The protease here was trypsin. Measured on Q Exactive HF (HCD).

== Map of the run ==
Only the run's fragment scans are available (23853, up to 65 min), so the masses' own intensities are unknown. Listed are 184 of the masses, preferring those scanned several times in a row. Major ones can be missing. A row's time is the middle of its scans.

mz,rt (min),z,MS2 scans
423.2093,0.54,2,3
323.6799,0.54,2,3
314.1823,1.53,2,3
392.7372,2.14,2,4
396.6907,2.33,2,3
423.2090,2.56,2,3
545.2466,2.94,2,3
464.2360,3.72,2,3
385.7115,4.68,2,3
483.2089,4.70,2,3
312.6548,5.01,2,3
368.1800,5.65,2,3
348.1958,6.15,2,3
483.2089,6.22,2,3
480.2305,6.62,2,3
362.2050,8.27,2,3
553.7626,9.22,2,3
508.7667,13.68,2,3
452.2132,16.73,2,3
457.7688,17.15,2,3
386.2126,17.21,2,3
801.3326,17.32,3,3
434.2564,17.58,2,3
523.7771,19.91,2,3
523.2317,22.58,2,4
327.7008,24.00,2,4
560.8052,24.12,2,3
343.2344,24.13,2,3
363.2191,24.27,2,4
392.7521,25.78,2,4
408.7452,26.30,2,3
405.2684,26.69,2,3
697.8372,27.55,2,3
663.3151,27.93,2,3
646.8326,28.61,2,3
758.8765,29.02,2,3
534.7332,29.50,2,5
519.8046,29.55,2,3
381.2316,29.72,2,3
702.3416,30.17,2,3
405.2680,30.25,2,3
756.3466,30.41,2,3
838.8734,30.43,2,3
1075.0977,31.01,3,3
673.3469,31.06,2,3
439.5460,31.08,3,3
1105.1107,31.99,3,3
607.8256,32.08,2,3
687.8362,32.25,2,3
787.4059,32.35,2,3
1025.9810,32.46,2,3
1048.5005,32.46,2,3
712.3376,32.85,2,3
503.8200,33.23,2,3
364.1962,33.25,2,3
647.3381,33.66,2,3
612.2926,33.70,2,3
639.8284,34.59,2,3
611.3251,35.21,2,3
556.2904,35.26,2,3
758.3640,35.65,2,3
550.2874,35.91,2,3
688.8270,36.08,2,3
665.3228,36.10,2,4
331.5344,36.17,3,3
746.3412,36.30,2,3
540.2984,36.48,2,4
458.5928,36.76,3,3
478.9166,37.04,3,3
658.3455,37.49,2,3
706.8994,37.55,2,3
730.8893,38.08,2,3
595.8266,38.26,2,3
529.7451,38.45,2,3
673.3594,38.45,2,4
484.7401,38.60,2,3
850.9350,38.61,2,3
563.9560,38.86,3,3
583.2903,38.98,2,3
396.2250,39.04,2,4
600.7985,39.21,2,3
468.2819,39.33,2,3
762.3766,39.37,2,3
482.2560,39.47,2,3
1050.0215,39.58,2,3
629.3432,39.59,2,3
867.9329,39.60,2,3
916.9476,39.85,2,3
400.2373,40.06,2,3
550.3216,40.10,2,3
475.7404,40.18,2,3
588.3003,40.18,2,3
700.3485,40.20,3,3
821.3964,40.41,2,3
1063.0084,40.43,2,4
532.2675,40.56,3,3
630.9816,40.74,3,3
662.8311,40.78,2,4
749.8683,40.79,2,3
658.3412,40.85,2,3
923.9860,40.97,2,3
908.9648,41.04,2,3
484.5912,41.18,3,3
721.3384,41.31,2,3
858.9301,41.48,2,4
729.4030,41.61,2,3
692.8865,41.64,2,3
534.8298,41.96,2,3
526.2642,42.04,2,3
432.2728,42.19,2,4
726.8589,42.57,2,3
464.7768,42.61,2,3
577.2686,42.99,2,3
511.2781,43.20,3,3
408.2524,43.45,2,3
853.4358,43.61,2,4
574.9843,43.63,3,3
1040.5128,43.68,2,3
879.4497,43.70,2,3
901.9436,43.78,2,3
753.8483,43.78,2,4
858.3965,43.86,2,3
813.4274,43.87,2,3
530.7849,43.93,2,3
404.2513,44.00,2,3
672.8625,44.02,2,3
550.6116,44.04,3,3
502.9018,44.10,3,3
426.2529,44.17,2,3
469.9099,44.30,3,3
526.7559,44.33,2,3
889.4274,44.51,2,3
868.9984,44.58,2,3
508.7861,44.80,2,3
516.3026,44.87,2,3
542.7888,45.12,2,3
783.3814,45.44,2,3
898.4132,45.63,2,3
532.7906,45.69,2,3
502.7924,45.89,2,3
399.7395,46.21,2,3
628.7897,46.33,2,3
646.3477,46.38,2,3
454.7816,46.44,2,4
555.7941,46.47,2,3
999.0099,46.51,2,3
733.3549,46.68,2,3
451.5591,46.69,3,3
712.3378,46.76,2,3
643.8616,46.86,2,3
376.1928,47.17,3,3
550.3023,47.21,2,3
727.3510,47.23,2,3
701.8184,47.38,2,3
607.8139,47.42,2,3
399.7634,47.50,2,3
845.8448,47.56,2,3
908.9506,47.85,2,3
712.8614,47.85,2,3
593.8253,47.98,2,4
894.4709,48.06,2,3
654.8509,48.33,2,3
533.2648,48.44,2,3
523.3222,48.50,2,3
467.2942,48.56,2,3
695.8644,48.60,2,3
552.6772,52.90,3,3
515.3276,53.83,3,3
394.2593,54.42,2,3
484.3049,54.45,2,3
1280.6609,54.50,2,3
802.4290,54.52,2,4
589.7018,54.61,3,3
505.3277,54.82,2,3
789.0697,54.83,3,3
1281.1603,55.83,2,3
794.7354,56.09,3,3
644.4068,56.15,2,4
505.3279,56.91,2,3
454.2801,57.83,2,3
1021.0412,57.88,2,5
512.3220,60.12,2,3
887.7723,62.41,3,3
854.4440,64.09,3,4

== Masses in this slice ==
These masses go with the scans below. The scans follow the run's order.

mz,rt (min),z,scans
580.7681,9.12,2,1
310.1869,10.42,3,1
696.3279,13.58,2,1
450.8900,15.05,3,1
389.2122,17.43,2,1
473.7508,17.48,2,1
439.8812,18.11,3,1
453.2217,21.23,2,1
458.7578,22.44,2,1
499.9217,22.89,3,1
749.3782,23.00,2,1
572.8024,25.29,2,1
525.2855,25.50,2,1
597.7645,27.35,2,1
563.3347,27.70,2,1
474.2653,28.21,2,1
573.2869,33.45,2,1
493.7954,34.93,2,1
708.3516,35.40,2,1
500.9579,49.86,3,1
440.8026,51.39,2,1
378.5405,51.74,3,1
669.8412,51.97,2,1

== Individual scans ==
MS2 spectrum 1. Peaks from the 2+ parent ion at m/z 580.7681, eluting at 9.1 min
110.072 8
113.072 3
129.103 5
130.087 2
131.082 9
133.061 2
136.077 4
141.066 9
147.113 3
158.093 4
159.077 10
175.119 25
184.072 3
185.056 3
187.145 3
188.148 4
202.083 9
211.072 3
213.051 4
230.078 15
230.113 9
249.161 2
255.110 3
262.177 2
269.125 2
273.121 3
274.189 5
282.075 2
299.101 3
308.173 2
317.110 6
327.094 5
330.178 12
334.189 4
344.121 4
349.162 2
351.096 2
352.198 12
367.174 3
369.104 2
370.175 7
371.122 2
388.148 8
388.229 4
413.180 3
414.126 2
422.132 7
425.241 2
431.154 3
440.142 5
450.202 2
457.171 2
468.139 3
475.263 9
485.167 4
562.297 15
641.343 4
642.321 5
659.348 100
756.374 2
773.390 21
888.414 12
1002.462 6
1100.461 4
Fragment matches: 175.119 [y1] | 274.189 [y2] | 388.229 [y3] | 475.263 [y4] | 562.297 [y5] | 659.348 [y6] | 330.178 [y6(2+)] | 773.390 [y7] | 888.414 [y8] | 1002.462 [y9] | 159.077 [b2] | 273.121 [b3] | 388.148 [b4] | 158.093 [y1-NH3] | 641.343 [y6-H2O] | 642.321 [y6-NH3] | 141.066 [b2-H2O] | 255.110 [b3-H2O] | 371.122 [b4-NH3] | 485.167 [b5-NH3] | 131.082 [a2] | 184.072 [internal SN-H2O] | 202.083 [internal SN] | 230.078 [internal ND] | 299.101 [internal SND-H2O] | 317.110 [internal SND] | 344.121 [internal NDN] | 431.154 [internal SNDN]
Candidate sequences: {"ASNDNPSSNVR": "99%"}

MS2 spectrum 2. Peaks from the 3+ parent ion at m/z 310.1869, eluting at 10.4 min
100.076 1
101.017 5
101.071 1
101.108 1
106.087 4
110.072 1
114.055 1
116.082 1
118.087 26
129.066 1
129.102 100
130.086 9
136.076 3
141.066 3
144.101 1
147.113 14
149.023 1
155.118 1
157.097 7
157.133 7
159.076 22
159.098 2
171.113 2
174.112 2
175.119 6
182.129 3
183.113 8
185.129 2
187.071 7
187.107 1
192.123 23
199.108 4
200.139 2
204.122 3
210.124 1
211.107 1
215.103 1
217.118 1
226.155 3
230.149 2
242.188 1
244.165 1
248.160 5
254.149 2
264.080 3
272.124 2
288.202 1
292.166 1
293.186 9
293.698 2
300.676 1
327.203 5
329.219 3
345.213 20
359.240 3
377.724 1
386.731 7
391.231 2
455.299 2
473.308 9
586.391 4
Fragment matches: 147.113 [y1] | 248.160 [y2] | 345.213 [y3] | 473.308 [y4] | 586.391 [y5] | 293.698 [y5(2+)] | 329.219 [y6(2+)] | 386.731 [y7(2+)] | 157.097 [b2] | 272.124 [b3] | 130.086 [y1-NH3] | 230.149 [y2-H2O] | 327.203 [y3-H2O] | 455.299 [y4-H2O] | 377.724 [y7-H2O(2+)] | 129.102 [a2] | 157.133 [internal AI-CO] | 159.076 [internal DA-CO] | 171.113 [internal PT-CO] | 185.129 [internal AI] | 187.071 [internal DA] | 187.107 [internal VD-CO] | 199.108 [internal PT] | 215.103 [internal VD] | 226.155 [internal KP] | 242.188 [internal IK] | 101.108 [Imm-K]
Candidate sequences: {"GVDAIKPTK": "99%"}

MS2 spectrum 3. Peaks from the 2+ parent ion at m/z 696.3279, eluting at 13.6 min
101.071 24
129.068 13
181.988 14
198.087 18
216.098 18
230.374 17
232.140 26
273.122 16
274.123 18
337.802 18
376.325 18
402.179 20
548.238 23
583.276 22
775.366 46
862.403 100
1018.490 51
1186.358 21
Fragment matches: 232.140 [y2] | 548.238 [y5] | 775.366 [y8] | 862.403 [y9] | 1018.490 [y11] | 273.122 [b3] | 198.087 [internal TN-H2O] | 216.098 [internal TN]
Candidate sequences: {"GTNTGVSGGISNDGR": "90%"}

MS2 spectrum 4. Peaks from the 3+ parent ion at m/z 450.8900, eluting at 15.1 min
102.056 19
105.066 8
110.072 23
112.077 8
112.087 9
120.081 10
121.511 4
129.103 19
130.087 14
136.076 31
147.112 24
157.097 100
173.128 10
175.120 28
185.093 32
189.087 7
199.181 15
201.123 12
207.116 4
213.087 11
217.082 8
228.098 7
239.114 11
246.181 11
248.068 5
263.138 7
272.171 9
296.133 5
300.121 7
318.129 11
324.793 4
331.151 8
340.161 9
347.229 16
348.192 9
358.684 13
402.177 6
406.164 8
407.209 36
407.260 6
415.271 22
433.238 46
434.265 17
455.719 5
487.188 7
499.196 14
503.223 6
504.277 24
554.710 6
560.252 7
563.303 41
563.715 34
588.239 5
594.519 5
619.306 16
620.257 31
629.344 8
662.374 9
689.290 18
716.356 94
Fragment matches: 147.112 [y1] | 246.181 [y2] | 347.229 [y3] | 563.303 [y5] | 662.374 [y6] | 340.161 [b3] | 503.223 [b4] | 560.252 [b5] | 689.290 [b6] | 129.103 [y1-H2O] | 130.087 [y1-NH3] | 185.093 [b2-H2O] | 300.121 [internal SET-H2O] | 318.129 [internal SET] | 402.177 [internal THY] | 102.056 [Imm-E] | 110.072 [Imm-H] | 136.076 [Imm-Y]
Candidate sequences: {"TTHYGEVSETVK": "99%"}

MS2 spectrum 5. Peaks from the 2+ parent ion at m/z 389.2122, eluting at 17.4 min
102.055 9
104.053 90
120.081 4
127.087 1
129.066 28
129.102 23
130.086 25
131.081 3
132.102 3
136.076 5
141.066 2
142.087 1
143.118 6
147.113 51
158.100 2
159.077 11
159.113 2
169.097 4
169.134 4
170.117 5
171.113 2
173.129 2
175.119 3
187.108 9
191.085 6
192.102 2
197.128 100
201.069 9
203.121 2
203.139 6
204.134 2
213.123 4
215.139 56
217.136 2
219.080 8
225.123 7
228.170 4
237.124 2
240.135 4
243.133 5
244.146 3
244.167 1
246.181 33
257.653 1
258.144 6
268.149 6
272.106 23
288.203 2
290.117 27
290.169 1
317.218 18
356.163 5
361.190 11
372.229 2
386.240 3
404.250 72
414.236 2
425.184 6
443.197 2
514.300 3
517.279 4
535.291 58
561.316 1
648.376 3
Fragment matches: 147.113 [y1] | 246.181 [y2] | 317.218 [y3] | 404.250 [y4] | 535.291 [y5] | 268.149 [y5(2+)] | 648.376 [y6] | 243.133 [b2] | 129.102 [y1-H2O] | 130.086 [y1-NH3] | 228.170 [y2-H2O] | 386.240 [y4-H2O] | 517.279 [y5-H2O] | 225.123 [b2-H2O] | 356.163 [b3-H2O] | 443.197 [b4-H2O] | 102.055 [a1] | 215.139 [a2] | 131.081 [internal SA-CO] | 141.066 [internal SA-H2O] | 143.118 [internal AV-CO] | 159.077 [internal SA] | 171.113 [internal AV] | 191.085 [internal MS-CO] | 201.069 [internal MS-H2O] | 219.080 [internal MS] | 240.135 [internal SAV-H2O] | 258.144 [internal SAV] | 272.106 [internal MSA-H2O] | 290.117 [internal MSA] | 104.053 [Imm-M]
Candidate sequences: {"EIMSAVK": "99%"}

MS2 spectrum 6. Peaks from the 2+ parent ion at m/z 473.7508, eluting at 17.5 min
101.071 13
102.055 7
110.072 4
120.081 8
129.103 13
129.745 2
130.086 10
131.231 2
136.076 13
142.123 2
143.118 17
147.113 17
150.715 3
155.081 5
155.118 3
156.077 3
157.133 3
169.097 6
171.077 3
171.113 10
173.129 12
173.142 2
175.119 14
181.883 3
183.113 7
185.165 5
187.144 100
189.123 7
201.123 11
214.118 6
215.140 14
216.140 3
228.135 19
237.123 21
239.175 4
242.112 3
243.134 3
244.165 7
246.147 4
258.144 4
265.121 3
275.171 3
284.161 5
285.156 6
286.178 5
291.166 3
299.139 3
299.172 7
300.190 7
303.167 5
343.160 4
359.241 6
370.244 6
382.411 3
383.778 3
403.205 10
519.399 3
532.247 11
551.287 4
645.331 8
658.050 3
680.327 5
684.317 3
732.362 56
Fragment matches: 175.119 [y1] | 403.205 [y3] | 532.247 [y4] | 645.331 [y5] | 732.362 [y6] | 215.140 [b2] | 284.161 [b3-H2O] | 187.144 [a2] | 102.055 [Imm-E]
Candidate sequences: {"TLSIENNR": "98%"}

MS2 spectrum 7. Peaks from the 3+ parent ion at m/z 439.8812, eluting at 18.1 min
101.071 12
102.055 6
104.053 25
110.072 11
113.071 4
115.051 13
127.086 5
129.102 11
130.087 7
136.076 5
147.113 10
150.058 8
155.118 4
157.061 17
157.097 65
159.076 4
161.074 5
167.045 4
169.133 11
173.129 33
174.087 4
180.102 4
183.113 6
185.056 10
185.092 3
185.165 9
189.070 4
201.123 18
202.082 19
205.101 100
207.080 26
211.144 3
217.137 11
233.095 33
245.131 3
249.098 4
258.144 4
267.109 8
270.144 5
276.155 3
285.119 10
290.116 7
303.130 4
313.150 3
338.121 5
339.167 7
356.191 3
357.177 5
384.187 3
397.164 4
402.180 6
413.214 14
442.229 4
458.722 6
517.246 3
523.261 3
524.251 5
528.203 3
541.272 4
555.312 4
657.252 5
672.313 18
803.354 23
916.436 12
Fragment matches: 147.113 [y1] | 276.155 [y2] | 413.214 [y3] | 541.272 [y4] | 672.313 [y5] | 803.354 [y6] | 402.180 [y6(2+)] | 916.436 [y7] | 458.722 [y7(2+)] | 202.082 [b2] | 303.130 [b3] | 129.102 [y1-H2O] | 130.087 [y1-NH3] | 258.144 [y2-H2O] | 523.261 [y4-H2O] | 524.251 [y4-NH3] | 185.056 [b2-NH3] | 285.119 [b3-H2O] | 384.187 [b4-H2O] | 174.087 [a2] | 397.164 [internal MQH] | 528.203 [internal MMQH] | 101.071 [Imm-Q] | 102.055 [Imm-E] | 104.053 [Imm-M] | 110.072 [Imm-H]
Candidate sequences: {"SNTVIMMQHEK": "99%"}

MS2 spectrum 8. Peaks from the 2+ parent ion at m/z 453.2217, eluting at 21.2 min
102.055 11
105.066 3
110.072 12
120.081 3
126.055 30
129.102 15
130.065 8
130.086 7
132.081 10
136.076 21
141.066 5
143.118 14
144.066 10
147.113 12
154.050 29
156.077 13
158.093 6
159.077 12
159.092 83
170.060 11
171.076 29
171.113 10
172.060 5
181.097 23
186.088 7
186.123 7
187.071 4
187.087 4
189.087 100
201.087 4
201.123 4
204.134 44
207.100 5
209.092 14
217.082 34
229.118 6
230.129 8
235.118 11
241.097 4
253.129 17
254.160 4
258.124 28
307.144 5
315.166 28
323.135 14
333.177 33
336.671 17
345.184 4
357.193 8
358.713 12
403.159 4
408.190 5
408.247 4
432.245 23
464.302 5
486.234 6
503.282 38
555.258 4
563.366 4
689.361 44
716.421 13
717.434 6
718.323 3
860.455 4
Fragment matches: 147.113 [y1] | 204.134 [y2] | 333.177 [y3] | 432.245 [y4] | 503.282 [y5] | 689.361 [y6] | 345.184 [y6(2+)] | 217.082 [b2] | 403.159 [b3] | 129.102 [y1-H2O] | 130.086 [y1-NH3] | 186.123 [y2-H2O] | 315.166 [y3-H2O] | 336.671 [y6-NH3(2+)] | 555.258 [b5-H2O] | 189.087 [a2] | 143.118 [internal AV-CO] | 159.077 [internal EG-CO] | 171.113 [internal AV] | 187.071 [internal EG] | 201.123 [internal VE-CO] | 229.118 [internal VE] | 230.129 [internal WA-CO] | 258.124 [internal WA] | 357.193 [internal WAV] | 486.234 [internal EWAV] | 102.055 [Imm-E] | 159.092 [Imm-W]
Candidate sequences: {"SEWAVEGK": "99%"}

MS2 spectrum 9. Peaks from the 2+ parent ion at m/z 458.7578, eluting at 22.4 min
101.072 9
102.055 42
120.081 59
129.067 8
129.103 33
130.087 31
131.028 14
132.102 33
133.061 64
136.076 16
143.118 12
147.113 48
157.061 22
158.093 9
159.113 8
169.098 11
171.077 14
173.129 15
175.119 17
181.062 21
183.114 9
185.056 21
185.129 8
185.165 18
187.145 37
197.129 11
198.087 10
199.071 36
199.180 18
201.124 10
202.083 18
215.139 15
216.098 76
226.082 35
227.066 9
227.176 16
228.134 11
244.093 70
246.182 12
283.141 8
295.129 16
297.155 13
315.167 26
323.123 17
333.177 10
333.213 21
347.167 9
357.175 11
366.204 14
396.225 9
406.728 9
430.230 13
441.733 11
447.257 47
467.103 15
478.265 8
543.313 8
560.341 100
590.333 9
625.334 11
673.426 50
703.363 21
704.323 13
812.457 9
Fragment matches: 147.113 [y1] | 246.182 [y2] | 333.213 [y3] | 447.257 [y4] | 560.341 [y5] | 673.426 [y6] | 244.093 [b2] | 357.175 [b3] | 129.103 [y1-H2O] | 130.087 [y1-NH3] | 430.230 [y4-NH3] | 543.313 [y5-NH3] | 226.082 [b2-H2O] | 227.066 [b2-NH3] | 216.098 [a2] | 297.155 [internal LNS-H2O] | 315.167 [internal LNS] | 102.055 [Imm-E]
Candidate sequences: {"NEILNSVK": "99%"}

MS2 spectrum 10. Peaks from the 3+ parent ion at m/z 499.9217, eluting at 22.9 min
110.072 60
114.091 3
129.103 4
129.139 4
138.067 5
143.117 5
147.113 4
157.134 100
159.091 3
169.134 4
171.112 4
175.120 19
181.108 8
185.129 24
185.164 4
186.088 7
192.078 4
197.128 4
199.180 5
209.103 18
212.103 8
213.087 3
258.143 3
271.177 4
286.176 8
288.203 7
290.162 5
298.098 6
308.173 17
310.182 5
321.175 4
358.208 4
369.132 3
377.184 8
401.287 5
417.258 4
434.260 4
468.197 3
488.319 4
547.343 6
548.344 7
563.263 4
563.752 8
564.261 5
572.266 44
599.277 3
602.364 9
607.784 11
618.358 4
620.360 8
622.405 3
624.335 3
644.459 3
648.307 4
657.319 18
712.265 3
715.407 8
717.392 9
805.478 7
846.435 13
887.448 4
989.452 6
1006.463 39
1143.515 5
Fragment matches: 175.120 [y1] | 288.203 [y2] | 401.287 [y3] | 488.319 [y4] | 602.364 [y5] | 717.392 [y6] | 846.435 [y7] | 1006.463 [y8] | 1143.515 [y9] | 572.266 [y9(2+)] | 607.784 [y10(2+)] | 657.319 [y11(2+)] | 185.129 [b2] | 271.177 [y2-NH3] | 563.263 [y9-H2O(2+)] | 563.752 [y9-NH3(2+)] | 599.277 [y10-NH3(2+)] | 648.307 [y11-H2O(2+)] | 157.134 [a2] | 143.117 [internal VA-CO] | 171.112 [internal VA] | 181.108 [internal AH-CO] | 209.103 [internal AH] | 298.098 [internal HC(cam)] | 308.173 [internal VAH] | 110.072 [Imm-H]
Candidate sequences: {"AIVAHC(cam)EDNSLIR": "99%"}

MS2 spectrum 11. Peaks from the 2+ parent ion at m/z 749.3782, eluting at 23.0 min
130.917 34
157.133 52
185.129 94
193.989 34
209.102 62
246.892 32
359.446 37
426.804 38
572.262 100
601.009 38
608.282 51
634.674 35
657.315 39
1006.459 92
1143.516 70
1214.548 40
Same neutral mass as scan 10, in a different charge state and at about the same time. Shared peaks include that scan's b2, y8, y9, y9(2+) and y11(2+).
Fragment matches: 1006.459 [y8] | 1143.516 [y9] | 572.262 [y9(2+)] | 1214.548 [y10] | 657.315 [y11(2+)] | 185.129 [b2] | 157.133 [a2] | 209.102 [internal AH]
Candidate sequences: {"AIVAHC(cam)EDNSLIR": "90%"}

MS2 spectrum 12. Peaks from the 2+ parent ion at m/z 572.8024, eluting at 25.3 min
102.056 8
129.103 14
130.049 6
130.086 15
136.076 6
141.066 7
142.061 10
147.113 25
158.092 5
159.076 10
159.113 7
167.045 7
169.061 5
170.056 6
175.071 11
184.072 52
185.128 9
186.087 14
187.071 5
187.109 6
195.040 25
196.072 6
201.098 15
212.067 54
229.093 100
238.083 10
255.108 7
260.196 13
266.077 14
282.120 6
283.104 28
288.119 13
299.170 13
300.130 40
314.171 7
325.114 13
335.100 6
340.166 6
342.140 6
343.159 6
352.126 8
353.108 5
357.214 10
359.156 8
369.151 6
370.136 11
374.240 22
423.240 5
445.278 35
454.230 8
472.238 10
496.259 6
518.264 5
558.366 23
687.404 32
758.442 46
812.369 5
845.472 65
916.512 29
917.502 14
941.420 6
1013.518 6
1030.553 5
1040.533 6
Fragment matches: 147.113 [y1] | 260.196 [y2] | 374.240 [y3] | 445.278 [y4] | 558.366 [y5] | 687.404 [y6] | 758.442 [y7] | 845.472 [y8] | 423.240 [y8(2+)] | 916.512 [y9] | 1030.553 [y10] | 229.093 [b2] | 300.130 [b3] | 129.103 [y1-H2O] | 130.086 [y1-NH3] | 357.214 [y3-NH3] | 1013.518 [y10-NH3] | 212.067 [b2-NH3] | 282.120 [b3-H2O] | 283.104 [b3-NH3] | 369.151 [b4-H2O] | 370.136 [b4-NH3] | 201.098 [a2] | 141.066 [internal AS-H2O] | 158.092 [internal NA-CO] | 159.076 [internal AS] | 185.128 [internal IA] | 186.087 [internal NA] | 288.119 [internal SAE] | 299.170 [internal IAN] | 314.171 [internal AEI] | 359.156 [internal ASAE] | 102.056 [Imm-E]
Candidate sequences: {"NNASAEIANLK": "99%"}

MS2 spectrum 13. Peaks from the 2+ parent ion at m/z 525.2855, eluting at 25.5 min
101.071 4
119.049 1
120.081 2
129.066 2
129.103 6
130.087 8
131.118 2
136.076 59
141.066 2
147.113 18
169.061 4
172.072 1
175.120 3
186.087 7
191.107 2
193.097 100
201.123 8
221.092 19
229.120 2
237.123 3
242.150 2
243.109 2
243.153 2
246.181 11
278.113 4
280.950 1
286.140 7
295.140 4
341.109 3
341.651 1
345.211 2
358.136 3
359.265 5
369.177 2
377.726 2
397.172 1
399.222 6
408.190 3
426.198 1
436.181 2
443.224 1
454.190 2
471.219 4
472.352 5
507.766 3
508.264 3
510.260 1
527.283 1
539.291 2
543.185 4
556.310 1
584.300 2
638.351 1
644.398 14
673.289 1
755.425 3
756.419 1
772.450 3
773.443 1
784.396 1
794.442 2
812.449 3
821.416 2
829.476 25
Fragment matches: 147.113 [y1] | 246.181 [y2] | 359.265 [y3] | 472.352 [y4] | 644.398 [y6] | 772.450 [y7] | 829.476 [y8] | 221.092 [b2] | 278.113 [b3] | 129.103 [y1-H2O] | 130.087 [y1-NH3] | 755.425 [y7-NH3] | 377.726 [y7-H2O(2+)] | 812.449 [y8-NH3] | 673.289 [b7-H2O] | 193.097 [a2] | 186.087 [internal GQ] | 201.123 [internal DI-CO] | 229.120 [internal DI] | 243.109 [internal GQG] | 286.140 [internal GDI] | 358.136 [internal GQGD] | 399.222 [internal GDII] | 101.071 [Imm-Q] | 136.076 [Imm-Y]
Candidate sequences: {"GYGQGDIIVK": "99%"}

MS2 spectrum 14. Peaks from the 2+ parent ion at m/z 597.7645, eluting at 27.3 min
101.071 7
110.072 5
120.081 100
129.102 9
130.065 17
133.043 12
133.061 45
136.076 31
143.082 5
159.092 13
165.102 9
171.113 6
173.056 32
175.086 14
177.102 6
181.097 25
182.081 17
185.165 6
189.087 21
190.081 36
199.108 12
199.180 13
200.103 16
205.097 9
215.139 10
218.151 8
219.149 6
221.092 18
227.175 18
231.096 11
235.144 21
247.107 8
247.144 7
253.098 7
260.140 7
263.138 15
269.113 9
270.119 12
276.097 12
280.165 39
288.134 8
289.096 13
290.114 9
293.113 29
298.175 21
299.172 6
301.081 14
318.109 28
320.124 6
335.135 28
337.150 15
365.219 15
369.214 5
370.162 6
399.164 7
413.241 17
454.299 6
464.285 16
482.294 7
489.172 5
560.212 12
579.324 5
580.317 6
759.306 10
Fragment matches: 133.061 [y1] | 190.081 [y2] | 337.150 [y3] | 143.082 [b2] | 560.212 [b5] | 759.306 [b7] | 173.056 [y2-NH3] | 320.124 [y3-NH3] | 299.172 [internal AQV] | 489.172 [internal AC(cam)QE] | 101.071 [Imm-Q] | 120.081 [Imm-F] | 133.043 [Imm-C(cam)]
Candidate sequences: {"AAC(cam)QEAQVFGN": "99%"}

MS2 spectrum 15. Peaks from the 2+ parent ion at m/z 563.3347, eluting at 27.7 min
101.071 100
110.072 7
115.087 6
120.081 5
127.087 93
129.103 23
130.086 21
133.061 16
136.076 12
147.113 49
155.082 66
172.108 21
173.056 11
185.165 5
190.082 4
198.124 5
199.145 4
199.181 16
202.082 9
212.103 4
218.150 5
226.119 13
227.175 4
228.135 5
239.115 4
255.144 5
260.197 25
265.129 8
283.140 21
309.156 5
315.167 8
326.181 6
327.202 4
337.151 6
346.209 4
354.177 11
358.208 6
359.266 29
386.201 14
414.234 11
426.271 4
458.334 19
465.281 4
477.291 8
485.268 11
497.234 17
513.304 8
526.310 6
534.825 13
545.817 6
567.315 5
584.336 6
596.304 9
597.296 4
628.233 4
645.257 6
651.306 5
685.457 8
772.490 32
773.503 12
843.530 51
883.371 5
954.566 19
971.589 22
Fragment matches: 147.113 [y1] | 260.197 [y2] | 359.266 [y3] | 458.334 [y4] | 685.457 [y6] | 772.490 [y7] | 843.530 [y8] | 971.589 [y9] | 534.825 [y10(2+)] | 155.082 [b2] | 283.140 [b3] | 354.177 [b4] | 129.103 [y1-H2O] | 130.086 [y1-NH3] | 954.566 [y9-NH3] | 477.291 [y9-H2O(2+)] | 526.310 [y10-NH3(2+)] | 265.129 [b3-H2O] | 337.151 [b4-NH3] | 651.306 [b7-NH3] | 127.087 [a2] | 255.144 [a3] | 326.181 [a4] | 198.124 [internal PQ-CO] | 199.145 [internal VV] | 202.082 [internal SN] | 226.119 [internal PQ] | 228.135 [internal NI] | 315.167 [internal SNI] | 327.202 [internal NIV] | 386.201 [internal ASNI] | 414.234 [internal SNIV] | 426.271 [internal NIVV] | 101.071 [Imm-Q]
Candidate sequences: {"GPQASNIVVIK": "99%"}

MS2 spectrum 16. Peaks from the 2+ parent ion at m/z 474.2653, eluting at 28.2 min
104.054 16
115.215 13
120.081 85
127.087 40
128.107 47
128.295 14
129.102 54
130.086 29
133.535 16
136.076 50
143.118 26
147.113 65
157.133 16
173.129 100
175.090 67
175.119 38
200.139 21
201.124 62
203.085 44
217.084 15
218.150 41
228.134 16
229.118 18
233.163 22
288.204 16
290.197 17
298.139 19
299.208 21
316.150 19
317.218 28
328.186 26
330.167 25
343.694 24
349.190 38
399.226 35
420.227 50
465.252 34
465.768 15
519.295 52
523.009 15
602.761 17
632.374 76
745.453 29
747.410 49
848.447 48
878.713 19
Fragment matches: 147.113 [y1] | 218.150 [y2] | 349.190 [y3] | 420.227 [y4] | 519.295 [y5] | 632.374 [y6] | 747.410 [y7] | 848.447 [y8] | 201.124 [b2] | 316.150 [b3] | 129.102 [y1-H2O] | 130.086 [y1-NH3] | 200.139 [y2-H2O] | 298.139 [b3-H2O] | 173.129 [a2] | 175.090 [internal AM-CO] | 203.085 [internal AM] | 217.084 [internal TD] | 229.118 [internal DI] | 328.186 [internal DIV] | 330.167 [internal TDI] | 399.226 [internal DIVA] | 104.054 [Imm-M]
Candidate sequences: {"VTDIVAMAK": "99%"}

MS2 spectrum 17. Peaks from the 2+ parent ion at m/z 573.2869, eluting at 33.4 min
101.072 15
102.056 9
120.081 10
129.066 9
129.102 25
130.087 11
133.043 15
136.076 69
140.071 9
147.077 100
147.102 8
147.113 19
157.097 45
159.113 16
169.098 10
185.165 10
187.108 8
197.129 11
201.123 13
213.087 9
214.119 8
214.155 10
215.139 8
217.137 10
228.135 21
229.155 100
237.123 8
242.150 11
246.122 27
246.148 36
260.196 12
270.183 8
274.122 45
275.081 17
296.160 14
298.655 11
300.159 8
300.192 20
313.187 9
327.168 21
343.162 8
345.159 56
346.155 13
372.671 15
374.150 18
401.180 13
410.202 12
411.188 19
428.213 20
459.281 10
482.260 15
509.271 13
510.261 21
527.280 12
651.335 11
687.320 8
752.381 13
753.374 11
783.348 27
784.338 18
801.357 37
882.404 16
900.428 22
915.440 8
Fragment matches: 147.077 [y2] | 246.148 [y3] | 242.150 [b2] | 313.187 [b3] | 428.213 [b4] | 527.280 [b5] | 687.320 [b6] | 801.357 [b8] | 900.428 [b9] | 129.066 [y2-H2O] | 228.135 [y3-H2O] | 296.160 [b3-NH3] | 410.202 [b4-H2O] | 411.188 [b4-NH3] | 509.271 [b5-H2O] | 510.261 [b5-NH3] | 783.348 [b8-H2O] | 784.338 [b8-NH3] | 882.404 [b9-H2O] | 101.072 [a1] | 214.155 [a2] | 214.119 [internal GGV] | 275.081 [internal C(cam)GG] | 374.150 [internal VC(cam)GG] | 133.043 [Imm-C(cam)]
Candidate sequences: {"QLADVC(cam)GGVVGA": "99%"}

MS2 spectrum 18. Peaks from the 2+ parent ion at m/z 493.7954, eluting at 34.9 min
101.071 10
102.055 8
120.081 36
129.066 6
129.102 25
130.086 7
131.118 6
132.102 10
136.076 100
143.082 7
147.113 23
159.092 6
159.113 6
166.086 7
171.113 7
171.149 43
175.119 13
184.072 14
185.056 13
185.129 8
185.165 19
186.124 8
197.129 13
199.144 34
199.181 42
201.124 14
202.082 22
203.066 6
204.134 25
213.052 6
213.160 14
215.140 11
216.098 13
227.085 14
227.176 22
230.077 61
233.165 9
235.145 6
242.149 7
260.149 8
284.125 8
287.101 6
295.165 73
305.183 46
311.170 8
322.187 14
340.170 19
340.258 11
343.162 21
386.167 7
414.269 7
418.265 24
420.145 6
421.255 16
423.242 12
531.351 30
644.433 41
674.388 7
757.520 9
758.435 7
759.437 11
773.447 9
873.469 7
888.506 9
Fragment matches: 147.113 [y1] | 204.134 [y2] | 305.183 [y3] | 418.265 [y4] | 531.351 [y5] | 644.433 [y6] | 757.520 [y7] | 230.077 [b2] | 343.162 [b3] | 129.102 [y1-H2O] | 130.086 [y1-NH3] | 186.124 [y2-H2O] | 201.124 [y4-NH3(2+)] | 213.052 [b2-NH3] | 202.082 [a2] | 340.258 [internal IIL]
Candidate sequences: {"NDIILITGK": "99%"}

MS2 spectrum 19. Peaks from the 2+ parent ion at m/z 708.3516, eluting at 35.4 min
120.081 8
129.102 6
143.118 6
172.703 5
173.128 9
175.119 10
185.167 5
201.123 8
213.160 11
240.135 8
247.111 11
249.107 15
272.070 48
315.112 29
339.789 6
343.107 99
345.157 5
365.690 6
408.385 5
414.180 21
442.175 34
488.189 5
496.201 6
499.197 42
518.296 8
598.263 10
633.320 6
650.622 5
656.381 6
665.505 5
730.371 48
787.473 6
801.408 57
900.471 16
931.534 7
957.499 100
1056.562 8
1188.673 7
Fragment matches: 175.119 [y1] | 518.296 [y4] | 633.320 [y5] | 730.371 [y6] | 801.408 [y7] | 900.471 [y8] | 957.499 [y9] | 1056.562 [y10]
Candidate sequences: {"C(cam)GAAVGVAPDTIER": "99%"}

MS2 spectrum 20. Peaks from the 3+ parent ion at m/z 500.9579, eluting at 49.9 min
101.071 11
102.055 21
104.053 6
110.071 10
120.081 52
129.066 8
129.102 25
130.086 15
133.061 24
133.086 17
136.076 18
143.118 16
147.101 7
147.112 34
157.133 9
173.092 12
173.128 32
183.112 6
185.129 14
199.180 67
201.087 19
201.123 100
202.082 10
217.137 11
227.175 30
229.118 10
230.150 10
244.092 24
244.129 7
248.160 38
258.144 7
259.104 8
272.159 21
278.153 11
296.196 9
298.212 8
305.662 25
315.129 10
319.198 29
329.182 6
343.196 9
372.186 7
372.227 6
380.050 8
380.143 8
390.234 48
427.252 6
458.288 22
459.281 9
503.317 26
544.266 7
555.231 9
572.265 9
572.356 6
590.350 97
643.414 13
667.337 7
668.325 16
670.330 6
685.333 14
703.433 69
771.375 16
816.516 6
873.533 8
Fragment matches: 147.112 [y1] | 248.160 [y2] | 319.198 [y3] | 390.234 [y4] | 503.317 [y5] | 590.350 [y6] | 703.433 [y7] | 816.516 [y8] | 873.533 [y9] | 227.175 [b2] | 298.212 [b3] | 427.252 [b4] | 129.102 [y1-H2O] | 130.086 [y1-NH3] | 230.150 [y2-H2O] | 372.227 [y4-H2O] | 667.337 [b7-H2O] | 668.325 [b7-NH3] | 199.180 [a2] | 157.133 [internal IA-CO] | 173.092 [internal AT] | 173.128 [internal LS-CO] | 183.112 [internal LS-H2O] | 185.129 [internal IA] | 201.087 [internal AE] | 201.123 [internal LS] | 202.082 [internal NS] | 244.092 [internal EN] | 244.129 [internal AAT] | 258.144 [internal SGI] | 259.104 [internal NSG] | 272.159 [internal SIA] | 315.129 [internal AEN] | 343.196 [internal SIAA] | 372.186 [internal NSGI] | 102.055 [Imm-E]
Candidate sequences: {"IIAENSGILSIAATK": "99%"}

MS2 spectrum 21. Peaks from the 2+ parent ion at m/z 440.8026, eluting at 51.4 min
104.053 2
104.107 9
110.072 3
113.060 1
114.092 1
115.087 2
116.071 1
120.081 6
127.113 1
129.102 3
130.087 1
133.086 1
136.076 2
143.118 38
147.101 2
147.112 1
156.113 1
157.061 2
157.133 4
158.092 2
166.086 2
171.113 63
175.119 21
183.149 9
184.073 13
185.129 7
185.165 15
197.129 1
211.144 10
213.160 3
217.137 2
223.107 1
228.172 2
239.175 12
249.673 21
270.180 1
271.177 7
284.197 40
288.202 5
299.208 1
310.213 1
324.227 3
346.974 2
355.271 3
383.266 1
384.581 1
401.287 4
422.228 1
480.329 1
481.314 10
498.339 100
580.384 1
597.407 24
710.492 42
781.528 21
Fragment matches: 175.119 [y1] | 288.202 [y2] | 401.287 [y3] | 498.339 [y4] | 249.673 [y4(2+)] | 597.407 [y5] | 299.208 [y5(2+)] | 710.492 [y6] | 781.528 [y7] | 171.113 [b2] | 284.197 [b3] | 383.266 [b4] | 158.092 [y1-NH3] | 271.177 [y2-NH3] | 480.329 [y4-H2O] | 481.314 [y4-NH3] | 580.384 [y5-NH3] | 143.118 [a2] | 355.271 [a4] | 157.133 [internal AL-CO] | 183.149 [internal PI-CO] | 185.129 [internal AL] | 185.165 [internal LV-CO] | 197.129 [internal VP] | 211.144 [internal PI] | 213.160 [internal LV] | 310.213 [internal LVP] | 324.227 [internal PIL]
Candidate sequences: {"VALVPILR": "99%"}

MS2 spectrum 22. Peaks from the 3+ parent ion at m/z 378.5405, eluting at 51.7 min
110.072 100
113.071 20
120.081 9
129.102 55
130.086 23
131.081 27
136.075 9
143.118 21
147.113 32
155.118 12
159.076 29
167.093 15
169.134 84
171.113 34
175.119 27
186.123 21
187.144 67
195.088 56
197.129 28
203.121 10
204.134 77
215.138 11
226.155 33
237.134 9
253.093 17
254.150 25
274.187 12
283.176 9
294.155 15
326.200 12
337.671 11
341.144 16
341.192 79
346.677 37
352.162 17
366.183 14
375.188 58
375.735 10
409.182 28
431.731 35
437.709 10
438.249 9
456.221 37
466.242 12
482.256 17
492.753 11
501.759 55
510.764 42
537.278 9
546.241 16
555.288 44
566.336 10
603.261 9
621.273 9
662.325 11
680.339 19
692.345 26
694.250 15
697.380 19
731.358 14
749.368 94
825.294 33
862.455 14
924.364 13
Fragment matches: 147.113 [y1] | 204.134 [y2] | 341.192 [y3] | 456.221 [y4] | 555.288 [y5] | 692.345 [y6] | 346.677 [y6(2+)] | 749.368 [y7] | 375.188 [y7(2+)] | 862.455 [y8] | 431.731 [y8(2+)] | 482.256 [y9(2+)] | 510.764 [y10(2+)] | 171.113 [b2] | 129.102 [y1-H2O] | 130.086 [y1-NH3] | 186.123 [y2-H2O] | 537.278 [y5-H2O] | 337.671 [y6-H2O(2+)] | 731.358 [y7-H2O] | 366.183 [y7-H2O(2+)] | 501.759 [y10-H2O(2+)] | 254.150 [b3-H2O] | 143.118 [a2] | 131.081 [internal GT-CO] | 159.076 [internal GT] | 167.093 [internal GH-CO] | 187.144 [internal TI-CO] | 195.088 [internal GH] | 197.129 [internal TI-H2O] | 215.138 [internal TI] | 237.134 [internal HV] | 253.093 [internal DH] | 294.155 [internal GHV] | 352.162 [internal HVD] | 409.182 [internal GHVD] | 110.072 [Imm-H]
Candidate sequences: {"IGTIGHVDHGK": "99%"}

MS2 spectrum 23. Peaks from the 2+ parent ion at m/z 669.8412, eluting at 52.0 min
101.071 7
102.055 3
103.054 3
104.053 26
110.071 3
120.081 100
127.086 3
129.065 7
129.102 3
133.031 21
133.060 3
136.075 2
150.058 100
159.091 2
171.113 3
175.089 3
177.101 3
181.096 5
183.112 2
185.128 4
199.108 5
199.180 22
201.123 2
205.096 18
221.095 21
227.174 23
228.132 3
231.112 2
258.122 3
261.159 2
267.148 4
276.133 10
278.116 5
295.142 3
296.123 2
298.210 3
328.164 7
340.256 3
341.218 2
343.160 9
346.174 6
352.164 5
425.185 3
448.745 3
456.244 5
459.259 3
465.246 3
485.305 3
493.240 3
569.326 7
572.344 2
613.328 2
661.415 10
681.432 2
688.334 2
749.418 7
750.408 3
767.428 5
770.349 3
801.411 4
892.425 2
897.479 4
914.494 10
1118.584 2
Fragment matches: 150.058 [y1] | 221.095 [y2] | 278.116 [y3] | 425.185 [y4] | 770.349 [y7] | 227.174 [b2] | 340.256 [b3] | 569.326 [b5] | 767.428 [b7] | 914.494 [b8] | 1118.584 [b10] | 749.418 [b7-H2O] | 199.180 [a2] | 101.071 [internal GA-CO] | 129.065 [internal GA] | 171.113 [internal PT-CO] | 177.101 [internal FG-CO] | 181.096 [internal PT-H2O] | 199.108 [internal PT] | 205.096 [internal FG] | 228.132 [internal LN] | 267.148 [internal FF-CO] | 276.133 [internal FGA] | 295.142 [internal FF] | 328.164 [internal PTF-H2O] | 341.218 [internal LLN] | 343.160 [internal LND] | 346.174 [internal PTF] | 352.164 [internal FFG] | 456.244 [internal LLND] | 493.240 [internal PTFF] | 104.053 [Imm-M] | 120.081 [Imm-F]
Candidate sequences: {"ILLNDPTFFGAM": "99%"}

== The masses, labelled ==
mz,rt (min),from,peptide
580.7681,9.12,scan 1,ASNDNPSSNVR
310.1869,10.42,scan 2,GVDAIKPTK
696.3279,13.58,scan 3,GTNTGVSGGISNDGR
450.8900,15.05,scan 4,TTHYGEVSETVK
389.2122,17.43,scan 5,EIMSAVK
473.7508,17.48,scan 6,TLSIENNR
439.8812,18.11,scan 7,SNTVIMMQHEK
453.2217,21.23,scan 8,SEWAVEGK
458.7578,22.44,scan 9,NEILNSVK
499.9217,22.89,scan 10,AIVAHC(cam)EDNSLIR
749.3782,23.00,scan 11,AIVAHC(cam)EDNSLIR
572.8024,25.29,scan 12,NNASAEIANLK
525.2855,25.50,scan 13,GYGQGDIIVK
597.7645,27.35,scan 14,AAC(cam)QEAQVFGN
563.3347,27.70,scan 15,GPQASNIVVIK
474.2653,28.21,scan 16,VTDIVAMAK
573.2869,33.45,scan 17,QLADVC(cam)GGVVGA
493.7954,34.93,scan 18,NDIILITGK
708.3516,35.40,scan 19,C(cam)GAAVGVAPDTIER
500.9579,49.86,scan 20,IIAENSGILSIAATK
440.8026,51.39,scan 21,VALVPILR
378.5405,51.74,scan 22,IGTIGHVDHGK
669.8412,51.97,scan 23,ILLNDPTFFGAM